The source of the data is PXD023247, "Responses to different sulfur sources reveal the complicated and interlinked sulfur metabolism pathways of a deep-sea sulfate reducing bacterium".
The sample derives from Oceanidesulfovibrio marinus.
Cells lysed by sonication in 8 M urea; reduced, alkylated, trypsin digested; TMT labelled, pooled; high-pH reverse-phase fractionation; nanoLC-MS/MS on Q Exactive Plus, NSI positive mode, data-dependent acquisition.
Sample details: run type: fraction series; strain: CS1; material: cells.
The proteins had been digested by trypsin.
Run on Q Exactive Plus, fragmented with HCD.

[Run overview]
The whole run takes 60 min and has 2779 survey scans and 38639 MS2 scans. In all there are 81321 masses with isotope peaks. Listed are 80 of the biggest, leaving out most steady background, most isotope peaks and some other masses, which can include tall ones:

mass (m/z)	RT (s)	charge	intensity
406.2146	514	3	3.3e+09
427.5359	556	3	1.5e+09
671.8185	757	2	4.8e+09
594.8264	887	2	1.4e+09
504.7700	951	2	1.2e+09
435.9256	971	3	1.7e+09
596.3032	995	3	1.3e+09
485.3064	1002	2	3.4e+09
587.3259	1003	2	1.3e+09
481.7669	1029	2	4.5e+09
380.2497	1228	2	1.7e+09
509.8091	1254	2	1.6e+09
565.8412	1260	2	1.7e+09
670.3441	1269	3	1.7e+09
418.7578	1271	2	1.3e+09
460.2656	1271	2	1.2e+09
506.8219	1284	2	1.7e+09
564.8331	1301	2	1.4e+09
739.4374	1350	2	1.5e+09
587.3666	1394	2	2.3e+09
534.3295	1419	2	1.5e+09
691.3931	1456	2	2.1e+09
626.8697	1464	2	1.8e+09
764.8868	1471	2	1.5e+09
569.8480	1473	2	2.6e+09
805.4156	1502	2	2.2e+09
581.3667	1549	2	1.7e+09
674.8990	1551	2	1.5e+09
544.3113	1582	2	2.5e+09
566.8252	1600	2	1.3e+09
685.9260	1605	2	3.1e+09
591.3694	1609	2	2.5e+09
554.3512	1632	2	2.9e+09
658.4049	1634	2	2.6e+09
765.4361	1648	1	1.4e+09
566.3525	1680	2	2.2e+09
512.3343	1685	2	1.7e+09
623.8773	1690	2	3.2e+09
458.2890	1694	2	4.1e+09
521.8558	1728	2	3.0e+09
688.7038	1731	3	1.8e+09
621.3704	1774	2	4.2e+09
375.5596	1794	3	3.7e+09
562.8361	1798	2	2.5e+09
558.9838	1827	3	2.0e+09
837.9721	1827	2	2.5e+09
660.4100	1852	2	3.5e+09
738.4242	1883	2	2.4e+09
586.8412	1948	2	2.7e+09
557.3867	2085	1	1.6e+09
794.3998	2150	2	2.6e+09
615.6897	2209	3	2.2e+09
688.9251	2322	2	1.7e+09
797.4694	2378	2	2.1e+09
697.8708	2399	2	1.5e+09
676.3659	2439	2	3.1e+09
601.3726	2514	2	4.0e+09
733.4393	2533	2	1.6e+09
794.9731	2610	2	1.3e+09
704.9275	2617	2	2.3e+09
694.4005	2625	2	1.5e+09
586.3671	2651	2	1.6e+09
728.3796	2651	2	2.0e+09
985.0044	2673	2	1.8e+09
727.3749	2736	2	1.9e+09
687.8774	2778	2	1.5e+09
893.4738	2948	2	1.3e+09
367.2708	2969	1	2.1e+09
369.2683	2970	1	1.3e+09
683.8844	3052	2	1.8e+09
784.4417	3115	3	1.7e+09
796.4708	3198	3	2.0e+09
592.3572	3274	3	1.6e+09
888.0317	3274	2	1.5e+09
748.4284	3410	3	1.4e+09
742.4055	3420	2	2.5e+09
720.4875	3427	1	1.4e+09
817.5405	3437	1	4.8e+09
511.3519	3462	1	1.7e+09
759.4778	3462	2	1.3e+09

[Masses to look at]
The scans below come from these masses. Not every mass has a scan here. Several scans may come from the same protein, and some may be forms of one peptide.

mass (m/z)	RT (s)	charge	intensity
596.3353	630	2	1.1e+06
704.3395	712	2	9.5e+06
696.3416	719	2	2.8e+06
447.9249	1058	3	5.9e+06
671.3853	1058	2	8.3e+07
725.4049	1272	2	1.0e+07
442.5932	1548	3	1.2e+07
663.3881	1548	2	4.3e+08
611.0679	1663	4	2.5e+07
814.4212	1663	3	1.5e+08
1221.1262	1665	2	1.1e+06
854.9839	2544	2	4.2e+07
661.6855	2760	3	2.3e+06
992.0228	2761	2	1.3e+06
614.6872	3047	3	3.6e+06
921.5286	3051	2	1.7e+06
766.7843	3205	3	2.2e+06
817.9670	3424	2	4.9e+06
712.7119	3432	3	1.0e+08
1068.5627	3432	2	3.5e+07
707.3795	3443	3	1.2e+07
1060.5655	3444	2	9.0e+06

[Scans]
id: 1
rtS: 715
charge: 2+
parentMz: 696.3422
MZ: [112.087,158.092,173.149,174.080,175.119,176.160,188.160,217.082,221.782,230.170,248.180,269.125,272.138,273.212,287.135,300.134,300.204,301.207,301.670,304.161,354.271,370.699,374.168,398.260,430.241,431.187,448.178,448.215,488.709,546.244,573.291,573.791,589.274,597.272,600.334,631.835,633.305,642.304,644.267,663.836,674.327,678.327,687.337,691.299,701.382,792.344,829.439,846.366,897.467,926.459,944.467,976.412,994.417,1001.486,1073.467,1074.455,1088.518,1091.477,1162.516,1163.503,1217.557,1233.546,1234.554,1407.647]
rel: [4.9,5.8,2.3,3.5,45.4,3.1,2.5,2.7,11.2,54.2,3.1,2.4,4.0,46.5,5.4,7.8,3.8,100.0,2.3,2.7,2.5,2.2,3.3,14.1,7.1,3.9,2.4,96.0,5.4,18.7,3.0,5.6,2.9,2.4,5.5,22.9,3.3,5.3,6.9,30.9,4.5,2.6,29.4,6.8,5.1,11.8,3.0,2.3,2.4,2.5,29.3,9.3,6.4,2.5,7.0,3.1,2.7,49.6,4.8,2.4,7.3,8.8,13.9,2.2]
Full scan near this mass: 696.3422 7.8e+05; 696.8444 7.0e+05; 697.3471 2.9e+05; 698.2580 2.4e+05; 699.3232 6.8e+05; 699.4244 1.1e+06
Top candidate: (tmt)-APW(ox)TGADGSER
Match probability: 90%
Assigned peaks: 112.087 (imm. R-NH3), 158.092 (y1-NH3), 175.119 (y1), 217.082 (SE internal), 230.170 (intact tag), 272.138 (PW(ox)-CO internal), 273.212 (a1), 287.135 (y2-NH3), 300.134 (PW(ox) internal), 301.207 (b1), 304.161 (y2), 374.168 (y3-NH3), 398.260 (b2), 431.187 (y4-NH3), 448.215 (y4), 488.709 (y9-H2O 2+), 546.244 (y10 2+), 600.334 (b3), 644.267 (PW(ox)TGAD internal), 687.337 (precursor-H2O 2+), 691.299 (y7), 701.382 (b4), 792.344 (y8), 829.439 (b6), 926.459 (b7-H2O), 944.467 (b7), 976.412 (y9-H2O), 994.417 (y9), 1001.486 (b8), 1073.467 (y10-H2O), 1074.455 (y10-NH3), 1088.518 (b9), 1091.477 (y10), 1217.557 (b10)

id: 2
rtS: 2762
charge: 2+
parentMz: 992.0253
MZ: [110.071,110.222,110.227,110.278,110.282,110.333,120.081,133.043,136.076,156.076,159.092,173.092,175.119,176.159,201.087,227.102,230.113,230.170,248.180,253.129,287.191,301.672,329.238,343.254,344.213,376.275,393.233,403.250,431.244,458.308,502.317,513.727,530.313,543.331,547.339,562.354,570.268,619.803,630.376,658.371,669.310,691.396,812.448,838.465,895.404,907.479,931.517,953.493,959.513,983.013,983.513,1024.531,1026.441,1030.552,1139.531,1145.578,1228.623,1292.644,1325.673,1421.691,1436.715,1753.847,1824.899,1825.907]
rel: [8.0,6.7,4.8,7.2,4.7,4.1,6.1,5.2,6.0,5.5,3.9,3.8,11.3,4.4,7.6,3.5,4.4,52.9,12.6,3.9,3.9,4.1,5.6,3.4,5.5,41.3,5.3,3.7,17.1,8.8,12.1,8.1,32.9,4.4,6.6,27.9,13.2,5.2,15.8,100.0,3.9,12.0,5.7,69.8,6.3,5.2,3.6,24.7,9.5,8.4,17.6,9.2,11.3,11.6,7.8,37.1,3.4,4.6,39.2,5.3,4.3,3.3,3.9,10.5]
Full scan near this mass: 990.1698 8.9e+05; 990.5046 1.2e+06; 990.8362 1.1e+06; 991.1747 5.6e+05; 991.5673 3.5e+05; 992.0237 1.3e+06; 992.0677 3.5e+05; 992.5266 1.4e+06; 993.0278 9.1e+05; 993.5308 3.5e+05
Top candidate: (tmt)-GGSVQPGFAN(deam)FEWK(tmt)
Match probability: 99%
Assigned peaks: 120.081 (imm. F), 159.092 (imm. W), 230.170 (intact tag), 287.191 (b1), 344.213 (b2), 376.275 (y1), 403.250 (a3), 431.244 (b3), 502.317 (a4), 530.313 (b4), 562.354 (y2), 630.376 (a5), 658.371 (b5), 691.396 (y3), 812.448 (b7), 838.465 (y4), 931.517 (a8), 953.493 (y5), 959.513 (b8), 983.013 (precursor-H2O 2+), 983.513 (precursor-NH3 2+), 1024.531 (y6), 1030.552 (b9), 1145.578 (b10), 1228.623 (y8), 1292.644 (b11), 1325.673 (y9), 1421.691 (b12), 1436.715 (y10-NH3)

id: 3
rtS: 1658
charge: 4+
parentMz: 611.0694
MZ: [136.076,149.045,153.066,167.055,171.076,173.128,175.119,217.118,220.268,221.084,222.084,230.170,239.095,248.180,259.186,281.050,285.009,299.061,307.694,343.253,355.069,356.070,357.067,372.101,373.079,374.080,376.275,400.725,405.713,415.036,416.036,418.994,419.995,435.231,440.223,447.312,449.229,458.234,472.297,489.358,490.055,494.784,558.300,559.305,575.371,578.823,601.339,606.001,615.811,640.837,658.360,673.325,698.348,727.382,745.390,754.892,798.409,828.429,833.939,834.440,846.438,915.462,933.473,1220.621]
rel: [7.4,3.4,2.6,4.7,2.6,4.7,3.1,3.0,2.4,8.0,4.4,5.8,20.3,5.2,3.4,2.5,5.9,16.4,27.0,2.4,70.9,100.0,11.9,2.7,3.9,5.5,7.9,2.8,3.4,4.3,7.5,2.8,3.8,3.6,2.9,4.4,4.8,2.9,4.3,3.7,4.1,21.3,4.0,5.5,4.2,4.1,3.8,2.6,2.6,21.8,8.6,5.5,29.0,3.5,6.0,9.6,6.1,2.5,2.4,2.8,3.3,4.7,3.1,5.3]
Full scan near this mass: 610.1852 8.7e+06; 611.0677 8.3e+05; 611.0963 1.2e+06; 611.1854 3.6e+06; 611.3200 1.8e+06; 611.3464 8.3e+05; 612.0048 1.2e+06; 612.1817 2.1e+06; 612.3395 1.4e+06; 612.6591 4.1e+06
Top candidate: (tmt)-IEEGSTSLDYEPEETK(tmt)R
Match probability: 99%
Assigned peaks: 136.076 (imm. Y), 175.119 (y1), 230.170 (intact tag), 343.253 (b1), 472.297 (b2), 494.784 (y6 2+), 559.305 (y7 2+), 601.339 (b3), 640.837 (y8 2+), 658.360 (b4), 698.348 (y9 2+), 727.382 (b5-H2O), 745.390 (b5), 754.892 (y10 2+), 798.409 (y11 2+), 828.429 (b6-H2O), 846.438 (b6), 915.462 (b7-H2O), 933.473 (b7)

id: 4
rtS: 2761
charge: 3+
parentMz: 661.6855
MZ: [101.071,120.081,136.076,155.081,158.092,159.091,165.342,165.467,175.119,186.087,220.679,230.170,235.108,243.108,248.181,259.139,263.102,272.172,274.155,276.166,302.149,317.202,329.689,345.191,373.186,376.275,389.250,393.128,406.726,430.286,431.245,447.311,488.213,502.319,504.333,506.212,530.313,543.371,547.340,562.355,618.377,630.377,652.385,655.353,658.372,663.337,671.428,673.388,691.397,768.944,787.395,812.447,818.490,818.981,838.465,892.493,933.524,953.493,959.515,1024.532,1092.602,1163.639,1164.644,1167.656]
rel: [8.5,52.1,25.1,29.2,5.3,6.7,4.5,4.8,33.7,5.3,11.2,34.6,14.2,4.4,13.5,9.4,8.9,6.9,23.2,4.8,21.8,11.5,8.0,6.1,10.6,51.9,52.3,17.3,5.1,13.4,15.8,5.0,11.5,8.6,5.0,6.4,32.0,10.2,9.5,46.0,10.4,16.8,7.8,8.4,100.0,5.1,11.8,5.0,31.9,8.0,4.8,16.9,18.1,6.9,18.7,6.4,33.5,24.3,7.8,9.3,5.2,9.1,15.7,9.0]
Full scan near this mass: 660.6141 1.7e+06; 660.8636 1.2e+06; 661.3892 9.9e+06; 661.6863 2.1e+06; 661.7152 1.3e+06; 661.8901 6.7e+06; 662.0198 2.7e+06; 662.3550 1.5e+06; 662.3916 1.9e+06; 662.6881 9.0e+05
The same neutral mass as scan 2, at another charge and at about the same time. Recurring here: that scan's b7, b8, y1, y2, y3, y4, y5 and y6.
Top candidate: (tmt)-GGSVQPGFAN(deam)FEWK(tmt)
Match probability: 99%
Assigned peaks: 101.071 (imm. Q), 120.081 (imm. F), 155.081 (PG internal), 159.091 (imm. W), 230.170 (intact tag), 235.108 (N(deam)F-CO internal), 263.102 (N(deam)F internal), 302.149 (PGF internal), 373.186 (PGFA internal), 376.275 (y1), 431.245 (b3), 488.213 (PGFAN(deam) internal), 502.319 (a4), 530.313 (b4), 562.355 (y2), 630.377 (a5), 658.372 (b5), 663.337 (y9 2+), 673.388 (y3-H2O), 691.397 (y3), 812.447 (b7), 838.465 (y4), 953.493 (y5), 959.515 (b8), 1024.532 (y6)

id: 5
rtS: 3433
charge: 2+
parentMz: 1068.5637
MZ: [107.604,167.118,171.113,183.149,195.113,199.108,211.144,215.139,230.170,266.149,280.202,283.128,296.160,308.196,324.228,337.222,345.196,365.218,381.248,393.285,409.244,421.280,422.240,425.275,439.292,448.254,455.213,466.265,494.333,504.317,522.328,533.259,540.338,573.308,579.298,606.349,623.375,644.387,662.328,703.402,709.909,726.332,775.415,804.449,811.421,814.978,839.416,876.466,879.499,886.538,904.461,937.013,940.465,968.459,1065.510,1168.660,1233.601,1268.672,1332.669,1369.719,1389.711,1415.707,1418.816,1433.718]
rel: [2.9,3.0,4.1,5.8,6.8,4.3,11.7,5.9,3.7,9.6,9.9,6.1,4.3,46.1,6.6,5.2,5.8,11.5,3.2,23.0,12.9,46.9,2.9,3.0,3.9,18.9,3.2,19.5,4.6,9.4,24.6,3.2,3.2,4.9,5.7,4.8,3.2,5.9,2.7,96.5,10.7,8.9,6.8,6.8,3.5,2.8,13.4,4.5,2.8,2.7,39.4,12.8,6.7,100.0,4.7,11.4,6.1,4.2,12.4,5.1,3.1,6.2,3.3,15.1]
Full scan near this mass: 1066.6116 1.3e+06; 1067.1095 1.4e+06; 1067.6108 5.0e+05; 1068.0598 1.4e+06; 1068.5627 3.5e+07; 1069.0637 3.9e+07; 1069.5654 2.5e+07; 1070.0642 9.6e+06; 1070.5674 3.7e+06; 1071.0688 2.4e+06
Top candidate: (tmt)-DSFM(ox)LEPPAVTPPLITY
Match probability: 99%
Assigned peaks: 167.118 (PP-CO internal), 171.113 (AV internal), 183.149 (PL-CO internal), 195.113 (PP internal), 199.108 (TP internal), 211.144 (PL internal), 215.139 (IT internal), 230.170 (intact tag), 266.149 (PPA internal), 283.128 (y2), 296.160 (TPP internal), 308.196 (PPL internal), 324.228 (PLI internal), 345.196 (b1), 365.218 (PPAV internal), 409.244 (TPPL internal), 421.280 (PPLI internal), 425.275 (PLIT internal), 466.265 (PPAVT internal), 522.328 (PPLIT internal), 579.298 (b3), 606.349 (y5), 703.402 (y6), 726.332 (b4), 775.415 (b5-CH4SO), 804.449 (y7), 811.421 (a5), 839.416 (b5), 904.461 (b6-CH4SO), 940.465 (a6), 968.459 (b6), 1065.510 (b7), 1168.660 (y11), 1233.601 (b9), 1268.672 (b10-CH4SO), 1332.669 (b10), 1369.719 (b11-CH4SO), 1415.707 (b11-H2O), 1433.718 (b11)

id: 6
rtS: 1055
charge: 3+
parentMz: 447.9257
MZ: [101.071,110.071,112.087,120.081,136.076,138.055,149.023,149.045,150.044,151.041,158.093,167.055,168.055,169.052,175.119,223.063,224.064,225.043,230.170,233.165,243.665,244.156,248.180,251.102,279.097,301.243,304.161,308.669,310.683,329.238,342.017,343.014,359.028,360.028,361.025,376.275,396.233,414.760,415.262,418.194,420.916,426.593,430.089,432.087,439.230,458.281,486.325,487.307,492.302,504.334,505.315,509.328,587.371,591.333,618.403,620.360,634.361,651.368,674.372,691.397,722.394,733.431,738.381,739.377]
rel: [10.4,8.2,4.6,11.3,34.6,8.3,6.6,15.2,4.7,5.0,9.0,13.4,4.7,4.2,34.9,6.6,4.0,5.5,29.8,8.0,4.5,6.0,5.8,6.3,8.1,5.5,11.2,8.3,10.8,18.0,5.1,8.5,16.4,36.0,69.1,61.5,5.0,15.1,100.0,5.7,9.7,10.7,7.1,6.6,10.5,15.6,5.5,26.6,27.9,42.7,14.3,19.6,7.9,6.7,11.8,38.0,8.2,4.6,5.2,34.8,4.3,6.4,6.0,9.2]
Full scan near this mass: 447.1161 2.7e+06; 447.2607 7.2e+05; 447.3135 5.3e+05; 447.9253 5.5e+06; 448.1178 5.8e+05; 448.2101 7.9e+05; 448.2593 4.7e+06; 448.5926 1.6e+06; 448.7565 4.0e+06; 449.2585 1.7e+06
Top candidate: (tmt)-VYQAM(ox)QK(tmt)
Match probability: 99%
Assigned peaks: 101.071 (imm. Q), 136.076 (imm. Y), 230.170 (intact tag), 244.156 (y2-NH3 2+), 301.243 (a1), 329.238 (b1), 376.275 (y1), 426.593 (precursor-CH4SO 3+), 486.325 (y2-H2O), 487.307 (y2-NH3), 492.302 (b2), 504.334 (y2), 587.371 (y3-CH4SO), 620.360 (b3), 651.368 (y3), 674.372 (b4-NH3), 691.397 (b4)

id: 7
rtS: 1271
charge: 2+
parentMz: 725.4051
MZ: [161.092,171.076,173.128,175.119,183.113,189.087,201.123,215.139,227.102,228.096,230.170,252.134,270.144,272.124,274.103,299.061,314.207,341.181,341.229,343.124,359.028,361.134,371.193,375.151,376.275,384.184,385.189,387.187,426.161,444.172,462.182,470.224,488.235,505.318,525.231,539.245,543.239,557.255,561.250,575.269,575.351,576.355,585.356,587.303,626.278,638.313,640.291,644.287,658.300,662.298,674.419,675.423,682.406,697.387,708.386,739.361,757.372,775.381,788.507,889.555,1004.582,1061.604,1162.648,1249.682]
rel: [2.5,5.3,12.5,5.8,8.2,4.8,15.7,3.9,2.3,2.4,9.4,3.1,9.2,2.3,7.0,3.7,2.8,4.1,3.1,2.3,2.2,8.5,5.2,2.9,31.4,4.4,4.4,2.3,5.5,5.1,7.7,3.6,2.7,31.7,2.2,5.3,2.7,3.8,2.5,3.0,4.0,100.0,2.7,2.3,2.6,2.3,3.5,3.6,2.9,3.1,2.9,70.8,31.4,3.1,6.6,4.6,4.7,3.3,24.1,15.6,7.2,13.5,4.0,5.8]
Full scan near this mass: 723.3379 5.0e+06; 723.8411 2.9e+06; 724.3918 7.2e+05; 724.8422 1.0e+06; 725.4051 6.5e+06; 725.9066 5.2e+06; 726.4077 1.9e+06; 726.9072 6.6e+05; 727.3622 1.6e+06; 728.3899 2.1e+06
Top candidate: VTSTGDTLVAEK(tmt)
Match probability: 99%
Assigned peaks: 161.092 (TS-CO internal), 171.076 (TS-H2O internal), 173.128 (a2), 183.113 (b2-H2O), 189.087 (TS internal), 201.123 (b2), 215.139 (TL internal), 230.170 (intact tag), 270.144 (b3-H2O), 274.103 (TGD internal), 314.207 (TLV internal), 361.134 (STGD internal), 371.193 (b4-H2O), 375.151 (TGDT internal), 376.275 (y1), 387.187 (GDTL internal), 505.318 (y2), 543.239 (b6-H2O), 561.250 (b6), 576.355 (y3), 644.287 (b7-H2O), 662.298 (b7), 675.423 (y4), 757.372 (b8-H2O), 775.381 (b8), 788.507 (y5), 889.555 (y6), 1004.582 (y7), 1061.604 (y8), 1162.648 (y9), 1249.682 (y10)

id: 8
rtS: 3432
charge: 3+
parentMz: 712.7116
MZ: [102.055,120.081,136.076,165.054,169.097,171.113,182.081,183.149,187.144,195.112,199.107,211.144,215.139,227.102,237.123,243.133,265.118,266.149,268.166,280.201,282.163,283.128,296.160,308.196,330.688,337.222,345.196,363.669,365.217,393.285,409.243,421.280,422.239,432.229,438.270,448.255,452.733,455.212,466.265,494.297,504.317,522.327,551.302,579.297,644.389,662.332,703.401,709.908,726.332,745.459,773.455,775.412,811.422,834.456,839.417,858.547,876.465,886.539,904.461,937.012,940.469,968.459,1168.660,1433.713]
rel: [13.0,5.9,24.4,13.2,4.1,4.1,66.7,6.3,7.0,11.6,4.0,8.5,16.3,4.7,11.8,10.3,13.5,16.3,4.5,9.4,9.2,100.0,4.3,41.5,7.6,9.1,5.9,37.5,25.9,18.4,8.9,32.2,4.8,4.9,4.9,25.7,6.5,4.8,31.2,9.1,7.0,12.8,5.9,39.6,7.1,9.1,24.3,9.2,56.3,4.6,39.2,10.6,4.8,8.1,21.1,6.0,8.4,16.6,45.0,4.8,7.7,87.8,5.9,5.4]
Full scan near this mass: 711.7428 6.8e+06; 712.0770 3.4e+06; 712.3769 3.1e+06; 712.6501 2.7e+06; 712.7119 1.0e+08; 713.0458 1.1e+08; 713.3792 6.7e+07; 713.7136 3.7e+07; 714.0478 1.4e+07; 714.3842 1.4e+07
The same neutral mass as scan 5, in a different charge state and at about the same time. Recurring here: scan 5's b3, b4, b5, b6, b11, y2, y6 and y11.
Top candidate: (tmt)-DSFM(ox)LEPPAVTPPLITY
Match probability: 99%
Assigned peaks: 102.055 (imm. E), 120.081 (imm. F), 136.076 (imm. Y), 169.097 (PA internal), 171.113 (AV internal), 182.081 (y1), 183.149 (PL-CO internal), 187.144 (IT-CO internal), 195.112 (PP internal), 199.107 (TP internal), 211.144 (PL internal), 215.139 (IT internal), 227.102 (EP internal), 243.133 (LE internal), 265.118 (y2-H2O), 266.149 (PPA internal), 268.166 (PAV internal), 283.128 (y2), 296.160 (TPP internal), 308.196 (PPL internal), 345.196 (b1), 365.217 (PPAV internal), 409.243 (TPPL internal), 421.280 (PPLI internal), 432.229 (b2), 466.265 (PPAVT internal), 522.327 (PPLIT internal), 551.302 (a3), 579.297 (b3), 662.332 (b4-CH4SO), 703.401 (y6), 726.332 (b4), 775.412 (b5-CH4SO), 811.422 (a5), 839.417 (b5), 904.461 (b6-CH4SO), 940.469 (a6), 968.459 (b6), 1168.660 (y11), 1433.713 (b11)

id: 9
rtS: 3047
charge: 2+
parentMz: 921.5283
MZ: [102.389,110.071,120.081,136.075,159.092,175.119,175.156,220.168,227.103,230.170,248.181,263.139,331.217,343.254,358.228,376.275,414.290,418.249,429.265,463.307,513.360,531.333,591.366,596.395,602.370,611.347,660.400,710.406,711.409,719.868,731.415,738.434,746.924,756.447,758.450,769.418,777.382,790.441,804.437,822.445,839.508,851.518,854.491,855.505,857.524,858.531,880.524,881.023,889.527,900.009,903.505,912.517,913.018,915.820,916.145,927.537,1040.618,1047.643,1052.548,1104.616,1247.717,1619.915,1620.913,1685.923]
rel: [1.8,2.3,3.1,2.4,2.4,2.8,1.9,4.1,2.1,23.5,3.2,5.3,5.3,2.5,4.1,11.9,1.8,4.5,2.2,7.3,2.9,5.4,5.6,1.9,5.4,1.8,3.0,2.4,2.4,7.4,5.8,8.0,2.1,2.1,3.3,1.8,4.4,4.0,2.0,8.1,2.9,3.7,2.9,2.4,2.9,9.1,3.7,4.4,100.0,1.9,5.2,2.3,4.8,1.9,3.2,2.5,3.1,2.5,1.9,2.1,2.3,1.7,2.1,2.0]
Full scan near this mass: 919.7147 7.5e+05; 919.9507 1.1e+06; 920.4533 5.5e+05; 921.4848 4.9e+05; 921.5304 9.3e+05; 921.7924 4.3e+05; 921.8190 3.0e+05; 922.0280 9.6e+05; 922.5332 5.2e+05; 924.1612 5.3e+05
Top candidate: (tmt)-TSLAEM(ox)LLFQSK(tmt)
Match probability: 99%
Assigned peaks: 120.081 (imm. F), 230.170 (intact tag), 331.217 (b1), 376.275 (y1), 418.249 (b2), 463.307 (y2), 531.333 (b3), 591.366 (y3), 602.370 (b4), 731.415 (b5), 738.434 (y4), 851.518 (y5), 889.527 (precursor-CH4SO 2+), 912.517 (precursor-H2O 2+), 913.018 (precursor-NH3 2+), 927.537 (b7-CH4SO), 1040.618 (b8-CH4SO), 1047.643 (y7-CH4SO), 1104.616 (b8), 1247.717 (y9-CH4SO)

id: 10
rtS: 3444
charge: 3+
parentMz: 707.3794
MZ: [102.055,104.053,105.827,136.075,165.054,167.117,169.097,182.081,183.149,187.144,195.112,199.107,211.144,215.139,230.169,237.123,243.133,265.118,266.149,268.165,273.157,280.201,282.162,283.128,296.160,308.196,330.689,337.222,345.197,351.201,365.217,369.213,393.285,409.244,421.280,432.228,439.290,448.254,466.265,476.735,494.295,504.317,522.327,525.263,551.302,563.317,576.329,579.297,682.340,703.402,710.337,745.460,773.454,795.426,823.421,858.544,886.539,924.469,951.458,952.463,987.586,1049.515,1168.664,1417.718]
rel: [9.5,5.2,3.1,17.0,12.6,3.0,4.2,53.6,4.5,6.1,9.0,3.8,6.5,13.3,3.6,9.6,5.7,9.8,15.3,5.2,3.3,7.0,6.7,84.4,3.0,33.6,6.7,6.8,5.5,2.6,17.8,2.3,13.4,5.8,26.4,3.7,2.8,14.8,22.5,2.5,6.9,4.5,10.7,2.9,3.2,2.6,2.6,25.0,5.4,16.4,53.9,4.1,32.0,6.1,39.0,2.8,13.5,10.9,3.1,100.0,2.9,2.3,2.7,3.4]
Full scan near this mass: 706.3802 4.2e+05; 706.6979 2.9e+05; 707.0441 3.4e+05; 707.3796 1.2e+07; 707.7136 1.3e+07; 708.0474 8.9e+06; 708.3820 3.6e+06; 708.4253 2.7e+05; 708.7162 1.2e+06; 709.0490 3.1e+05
Relative to scan 5, the neutral mass is about 16.00 Da lighter. The peaks in common include that scan's b1, b3, y2, y6 and y11. Shifted by that mass: scan 5's b4 to 710.337, b5 to 823.421, b6 to 952.463, b7 to 1049.515, b11 to 1417.718.
Top candidate: (tmt)-DSFMLEPPAVTPPLITY
Match probability: 99%
Assigned peaks: 102.055 (imm. E), 104.053 (imm. M), 136.075 (imm. Y), 167.117 (PP-CO internal), 169.097 (PA internal), 182.081 (y1), 183.149 (PL-CO internal), 187.144 (IT-CO internal), 195.112 (PP internal), 199.107 (TP internal), 211.144 (PL internal), 215.139 (IT internal), 230.169 (intact tag), 243.133 (LE internal), 265.118 (y2-H2O), 266.149 (PPA internal), 268.165 (PAV internal), 283.128 (y2), 296.160 (TPP internal), 308.196 (PPL internal), 345.197 (b1), 365.217 (PPAV internal), 369.213 (PAVT internal), 409.244 (TPPL internal), 421.280 (PPLI internal), 432.228 (b2), 466.265 (PPAVT internal), 522.327 (PPLIT internal), 551.302 (a3), 563.317 (PPAVTP internal), 579.297 (b3), 682.340 (a4), 703.402 (y6), 710.337 (b4), 795.426 (a5), 823.421 (b5), 924.469 (a6), 952.463 (b6), 1049.515 (b7), 1168.664 (y11), 1417.718 (b11)

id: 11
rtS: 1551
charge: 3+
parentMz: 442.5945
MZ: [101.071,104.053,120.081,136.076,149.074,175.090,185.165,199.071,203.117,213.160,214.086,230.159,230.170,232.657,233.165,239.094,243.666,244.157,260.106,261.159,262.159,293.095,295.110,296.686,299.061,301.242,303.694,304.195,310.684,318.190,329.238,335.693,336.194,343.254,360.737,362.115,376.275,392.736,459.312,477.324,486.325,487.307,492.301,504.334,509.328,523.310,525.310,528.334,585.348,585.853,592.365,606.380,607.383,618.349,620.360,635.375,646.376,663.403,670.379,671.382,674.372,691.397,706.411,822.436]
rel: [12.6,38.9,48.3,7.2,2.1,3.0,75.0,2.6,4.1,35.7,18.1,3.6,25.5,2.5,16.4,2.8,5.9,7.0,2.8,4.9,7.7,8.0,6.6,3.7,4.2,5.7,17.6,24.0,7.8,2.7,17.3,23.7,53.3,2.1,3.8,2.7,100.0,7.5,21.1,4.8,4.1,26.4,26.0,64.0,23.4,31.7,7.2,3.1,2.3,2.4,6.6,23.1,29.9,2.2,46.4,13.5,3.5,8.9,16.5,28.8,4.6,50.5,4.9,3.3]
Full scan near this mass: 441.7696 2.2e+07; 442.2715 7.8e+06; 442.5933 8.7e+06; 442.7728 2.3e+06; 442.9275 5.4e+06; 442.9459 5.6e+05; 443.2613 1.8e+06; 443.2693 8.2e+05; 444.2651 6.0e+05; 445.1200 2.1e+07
Against scan 6, the neutral mass is about 15.99 Da lighter. The peaks in common include that scan's b1, b2, b3, b4, y1 and y2. Shifted by that mass: that scan's y3 to 635.375.
Top candidate: (tmt)-VYQAMQK(tmt)
Match probability: 99%
Assigned peaks: 101.071 (imm. Q), 104.053 (imm. M), 136.076 (imm. Y), 230.170 (intact tag), 244.157 (y2-NH3 2+), 301.242 (a1), 318.190 (y3 2+), 329.238 (b1), 376.275 (y1), 486.325 (y2-H2O), 487.307 (y2-NH3), 492.301 (b2), 504.334 (y2), 592.365 (a3), 618.349 (y3-NH3), 620.360 (b3), 635.375 (y3), 663.403 (a4), 674.372 (b4-NH3), 691.397 (b4), 706.411 (y4), 822.436 (b5)

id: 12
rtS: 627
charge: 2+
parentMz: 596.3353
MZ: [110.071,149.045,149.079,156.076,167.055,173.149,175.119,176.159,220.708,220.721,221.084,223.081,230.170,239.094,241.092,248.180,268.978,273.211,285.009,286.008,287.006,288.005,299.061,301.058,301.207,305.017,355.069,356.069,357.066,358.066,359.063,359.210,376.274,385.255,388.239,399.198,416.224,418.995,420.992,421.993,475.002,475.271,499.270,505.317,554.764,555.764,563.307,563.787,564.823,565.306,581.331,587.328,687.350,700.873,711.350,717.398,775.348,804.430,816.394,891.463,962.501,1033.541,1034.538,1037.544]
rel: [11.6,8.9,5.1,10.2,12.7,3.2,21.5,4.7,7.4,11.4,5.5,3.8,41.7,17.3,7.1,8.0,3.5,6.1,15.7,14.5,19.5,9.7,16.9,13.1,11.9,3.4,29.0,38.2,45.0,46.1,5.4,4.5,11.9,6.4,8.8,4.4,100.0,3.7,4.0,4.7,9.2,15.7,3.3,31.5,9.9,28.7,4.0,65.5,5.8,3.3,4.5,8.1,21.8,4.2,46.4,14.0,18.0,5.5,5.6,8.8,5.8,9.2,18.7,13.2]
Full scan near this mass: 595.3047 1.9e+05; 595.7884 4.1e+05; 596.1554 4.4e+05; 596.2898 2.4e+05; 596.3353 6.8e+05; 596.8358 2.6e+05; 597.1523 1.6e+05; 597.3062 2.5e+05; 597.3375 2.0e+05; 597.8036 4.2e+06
Top candidate: (tmt)-ASSPDEK(tmt)
Match probability: 95%
Assigned peaks: 230.170 (intact tag), 273.211 (a1), 301.207 (b1), 376.274 (y1), 388.239 (b2), 475.271 (b3), 505.317 (y2), 587.328 (precursor-H2O 2+), 687.350 (b5), 717.398 (y4), 804.430 (y5), 816.394 (b6), 891.463 (y6)

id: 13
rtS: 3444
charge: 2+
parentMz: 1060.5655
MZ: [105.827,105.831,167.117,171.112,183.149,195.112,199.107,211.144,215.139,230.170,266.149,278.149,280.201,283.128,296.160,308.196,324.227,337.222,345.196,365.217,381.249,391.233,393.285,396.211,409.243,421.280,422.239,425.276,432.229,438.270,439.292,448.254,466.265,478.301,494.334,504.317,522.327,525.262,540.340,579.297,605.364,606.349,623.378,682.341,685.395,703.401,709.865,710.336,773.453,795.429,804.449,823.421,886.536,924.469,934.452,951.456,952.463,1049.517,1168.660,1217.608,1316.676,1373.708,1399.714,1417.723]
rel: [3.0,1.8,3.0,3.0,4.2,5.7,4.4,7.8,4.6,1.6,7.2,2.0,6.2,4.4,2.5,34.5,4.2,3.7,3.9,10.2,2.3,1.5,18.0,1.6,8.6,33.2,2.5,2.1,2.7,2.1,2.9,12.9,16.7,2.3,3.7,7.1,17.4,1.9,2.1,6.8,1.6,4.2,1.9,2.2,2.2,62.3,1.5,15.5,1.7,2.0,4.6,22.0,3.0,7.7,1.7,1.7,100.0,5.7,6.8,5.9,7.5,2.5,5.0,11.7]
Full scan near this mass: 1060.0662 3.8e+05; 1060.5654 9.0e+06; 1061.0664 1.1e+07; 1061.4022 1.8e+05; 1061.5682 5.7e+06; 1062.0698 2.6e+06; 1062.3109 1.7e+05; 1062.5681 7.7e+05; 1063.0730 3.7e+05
Same neutral mass as scan 10, in a different charge state and at about the same time. Shared peaks include that scan's b4, b5, b6, b7, b11, y2, y6 and y11.
Top candidate: (tmt)-DSFMLEPPAVTPPLITY
Match probability: 99%
Assigned peaks: 167.117 (PP-CO internal), 171.112 (AV internal), 183.149 (PL-CO internal), 195.112 (PP internal), 199.107 (TP internal), 211.144 (PL internal), 215.139 (IT internal), 230.170 (intact tag), 266.149 (PPA internal), 278.149 (TPP-H2O internal), 283.128 (y2), 296.160 (TPP internal), 308.196 (PPL internal), 324.227 (PLI internal), 345.196 (b1), 365.217 (PPAV internal), 396.211 (y3), 409.243 (TPPL internal), 421.280 (PPLI internal), 425.276 (PLIT internal), 432.229 (b2), 466.265 (PPAVT internal), 522.327 (PPLIT internal), 579.297 (b3), 606.349 (y5), 682.341 (a4), 685.395 (y6-H2O), 703.401 (y6), 710.336 (b4), 795.429 (a5), 804.449 (y7), 823.421 (b5), 924.469 (a6), 934.452 (b6-H2O), 952.463 (b6), 1049.517 (b7), 1168.660 (y11), 1217.608 (b9), 1316.676 (b10), 1399.714 (b11-H2O), 1417.723 (b11)

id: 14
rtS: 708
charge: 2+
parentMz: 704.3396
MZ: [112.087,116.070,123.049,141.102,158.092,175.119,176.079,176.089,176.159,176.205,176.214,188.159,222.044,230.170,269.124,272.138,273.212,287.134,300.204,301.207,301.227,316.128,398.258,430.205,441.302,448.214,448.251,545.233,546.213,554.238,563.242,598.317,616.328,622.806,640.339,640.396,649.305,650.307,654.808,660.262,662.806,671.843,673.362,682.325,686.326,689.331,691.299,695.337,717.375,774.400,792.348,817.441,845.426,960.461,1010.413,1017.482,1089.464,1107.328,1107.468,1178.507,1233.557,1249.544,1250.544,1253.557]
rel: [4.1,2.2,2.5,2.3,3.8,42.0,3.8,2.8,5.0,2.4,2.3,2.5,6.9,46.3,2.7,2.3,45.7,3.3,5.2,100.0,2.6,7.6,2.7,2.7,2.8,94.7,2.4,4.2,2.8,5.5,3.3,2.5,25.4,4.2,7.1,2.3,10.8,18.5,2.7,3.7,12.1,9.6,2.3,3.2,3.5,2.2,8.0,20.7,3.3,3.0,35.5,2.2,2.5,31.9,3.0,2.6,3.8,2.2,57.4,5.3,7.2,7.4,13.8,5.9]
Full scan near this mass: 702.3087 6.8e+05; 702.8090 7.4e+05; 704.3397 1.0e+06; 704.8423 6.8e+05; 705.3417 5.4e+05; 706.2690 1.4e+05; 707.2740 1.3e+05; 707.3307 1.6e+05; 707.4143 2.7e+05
Compared with scan 1, this peptide measures about 15.99 Da heavier. Shared peaks include scan 1's b1, b2, y1, y4, y7 and y8. Shifted by that mass: that scan's b3 to 616.328, b4 to 717.375, b6 to 845.426, b7 to 960.461, b8 to 1017.482.
Top candidate: (tmt)-APW(diox)TGADGSER
Match probability: 90%
Assigned peaks: 112.087 (imm. R-NH3), 158.092 (y1-NH3), 175.119 (y1), 230.170 (intact tag), 273.212 (a1), 287.134 (y2-NH3), 301.207 (b1), 316.128 (PW(diox) internal), 398.258 (b2), 430.205 (y4-H2O), 448.214 (y4), 545.233 (y5-H2O), 546.213 (y5-NH3), 554.238 (y10 2+), 563.242 (y5), 598.317 (b3-H2O), 616.328 (b3), 660.262 (PW(diox)TGAD internal), 691.299 (y7), 695.337 (precursor-H2O 2+), 717.375 (b4), 774.400 (b5), 792.348 (y8), 817.441 (a6), 845.426 (b6), 960.461 (b7), 1010.413 (y9), 1017.482 (b8), 1089.464 (y10-H2O), 1107.468 (y10), 1233.557 (b10)

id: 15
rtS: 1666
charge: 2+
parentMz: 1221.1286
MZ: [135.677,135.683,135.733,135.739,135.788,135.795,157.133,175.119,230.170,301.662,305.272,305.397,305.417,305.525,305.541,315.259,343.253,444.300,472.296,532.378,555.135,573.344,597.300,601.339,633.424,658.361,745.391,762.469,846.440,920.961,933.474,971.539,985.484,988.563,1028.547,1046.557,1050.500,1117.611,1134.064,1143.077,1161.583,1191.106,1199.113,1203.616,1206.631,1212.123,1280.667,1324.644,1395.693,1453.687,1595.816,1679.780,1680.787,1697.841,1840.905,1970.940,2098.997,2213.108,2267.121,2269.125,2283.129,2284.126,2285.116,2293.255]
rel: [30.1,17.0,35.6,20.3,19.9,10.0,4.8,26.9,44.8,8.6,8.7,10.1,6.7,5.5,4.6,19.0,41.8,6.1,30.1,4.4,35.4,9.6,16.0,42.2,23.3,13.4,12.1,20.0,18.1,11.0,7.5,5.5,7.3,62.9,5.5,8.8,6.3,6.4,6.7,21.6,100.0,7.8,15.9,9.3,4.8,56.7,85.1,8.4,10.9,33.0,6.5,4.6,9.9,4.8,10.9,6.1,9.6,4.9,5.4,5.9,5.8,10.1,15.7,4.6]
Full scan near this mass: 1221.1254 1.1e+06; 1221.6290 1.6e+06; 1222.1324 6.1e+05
Same neutral mass as scan 3, in a different charge state and at about the same time. Recurring here: scan 3's b1, b2, b3, b4, b5, b6, b7 and y1.
Top candidate: (tmt)-IEEGSTSLDYEPEETK(tmt)R
Match probability: 99%
Assigned peaks: 175.119 (y1), 230.170 (intact tag), 315.259 (a1), 343.253 (b1), 444.300 (a2), 472.296 (b2), 532.378 (y2), 573.344 (a3), 601.339 (b3), 633.424 (y3), 658.361 (b4), 745.391 (b5), 762.469 (y4), 846.440 (b6), 920.961 (y14 2+), 933.474 (b7), 971.539 (y6-NH3), 985.484 (y15 2+), 988.563 (y6), 1028.547 (b8-H2O), 1046.557 (b8), 1117.611 (y7), 1134.064 (b16 2+), 1161.583 (b9), 1212.123 (precursor-H2O 2+), 1280.667 (y8), 1324.644 (b10), 1395.693 (y9), 1453.687 (b11), 1595.816 (y11), 1679.780 (b13), 1840.905 (y14), 2098.997 (y16), 2267.121 (b16)

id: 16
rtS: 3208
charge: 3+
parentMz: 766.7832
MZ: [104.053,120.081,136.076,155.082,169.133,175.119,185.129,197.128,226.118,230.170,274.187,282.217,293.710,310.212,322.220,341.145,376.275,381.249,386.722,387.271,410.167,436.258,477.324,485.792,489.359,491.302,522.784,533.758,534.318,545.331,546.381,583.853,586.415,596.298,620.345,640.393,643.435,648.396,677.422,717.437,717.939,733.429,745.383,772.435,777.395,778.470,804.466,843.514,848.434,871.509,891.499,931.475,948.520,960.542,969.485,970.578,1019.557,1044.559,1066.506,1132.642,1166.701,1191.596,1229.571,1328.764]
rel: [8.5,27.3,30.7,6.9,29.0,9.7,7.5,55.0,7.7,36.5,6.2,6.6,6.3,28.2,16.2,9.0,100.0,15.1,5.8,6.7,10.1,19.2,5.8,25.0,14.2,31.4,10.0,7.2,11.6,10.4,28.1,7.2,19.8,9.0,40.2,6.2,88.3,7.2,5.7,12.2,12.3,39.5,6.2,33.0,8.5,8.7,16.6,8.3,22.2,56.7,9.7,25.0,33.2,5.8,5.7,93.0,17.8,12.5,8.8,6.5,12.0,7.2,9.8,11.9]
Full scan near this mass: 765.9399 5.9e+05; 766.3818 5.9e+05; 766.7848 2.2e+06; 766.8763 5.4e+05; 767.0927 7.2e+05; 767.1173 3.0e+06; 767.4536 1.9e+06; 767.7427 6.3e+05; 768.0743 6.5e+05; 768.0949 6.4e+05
Top candidate: (tmt)-GVLSGEVVPVIAGSALEN(deam)K(tmt)
Match probability: 99%
Assigned peaks: 169.133 (VP-CO internal), 185.129 (IA internal), 197.128 (VP internal), 230.170 (intact tag), 310.212 (PVI internal), 376.275 (y1), 381.249 (PVIA internal), 491.302 (y2), 620.345 (y3), 733.429 (y4), 772.435 (b6), 804.466 (y5), 843.514 (a7), 871.509 (b7), 891.499 (y6), 948.520 (y7), 970.578 (b8), 1019.557 (y8), 1132.642 (y9), 1166.701 (b10), 1328.764 (y11)

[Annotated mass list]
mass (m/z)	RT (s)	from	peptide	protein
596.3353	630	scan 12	(tmt)-ASSPDEK(tmt)	fusA
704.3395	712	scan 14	(tmt)-APW(diox)TGADGSER	fusA
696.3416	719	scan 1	(tmt)-APW(ox)TGADGSER	fusA
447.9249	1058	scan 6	(tmt)-VYQAM(ox)QK(tmt)	fusA
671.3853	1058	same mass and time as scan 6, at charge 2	(tmt)-VYQAM(ox)QK(tmt)	fusA
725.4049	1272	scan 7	VTSTGDTLVAEK(tmt)	fusA
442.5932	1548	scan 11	(tmt)-VYQAMQK(tmt)	fusA
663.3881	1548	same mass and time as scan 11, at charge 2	(tmt)-VYQAMQK(tmt)	fusA
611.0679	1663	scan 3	(tmt)-IEEGSTSLDYEPEETK(tmt)R	fusA
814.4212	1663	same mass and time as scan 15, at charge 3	(tmt)-IEEGSTSLDYEPEETK(tmt)R	fusA
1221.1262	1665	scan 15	(tmt)-IEEGSTSLDYEPEETK(tmt)R	fusA
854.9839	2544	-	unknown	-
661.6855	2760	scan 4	(tmt)-GGSVQPGFAN(deam)FEWK(tmt)	fusA
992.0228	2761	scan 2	(tmt)-GGSVQPGFAN(deam)FEWK(tmt)	fusA
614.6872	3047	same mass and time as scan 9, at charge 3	(tmt)-TSLAEM(ox)LLFQSK(tmt)	fusA
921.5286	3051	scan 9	(tmt)-TSLAEM(ox)LLFQSK(tmt)	fusA
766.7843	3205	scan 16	(tmt)-GVLSGEVVPVIAGSALEN(deam)K(tmt)	fusA
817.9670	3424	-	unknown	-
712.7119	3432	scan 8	(tmt)-DSFM(ox)LEPPAVTPPLITY	fusA
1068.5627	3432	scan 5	(tmt)-DSFM(ox)LEPPAVTPPLITY	fusA
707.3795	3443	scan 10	(tmt)-DSFMLEPPAVTPPLITY	fusA
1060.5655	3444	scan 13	(tmt)-DSFMLEPPAVTPPLITY	fusA

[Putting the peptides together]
- Scans 1, 2, 3, 4, 5, 6, 7, 8, 9, 10, 11, 12, 13, 14, 15 and 16: 9 peptides of Elongation factor G (fusA, A0A6P1ZPD8). These scans cover residues 22-33, 41-71, 243-261, 281-298, 373-401 and 414-420 of its 686 residues.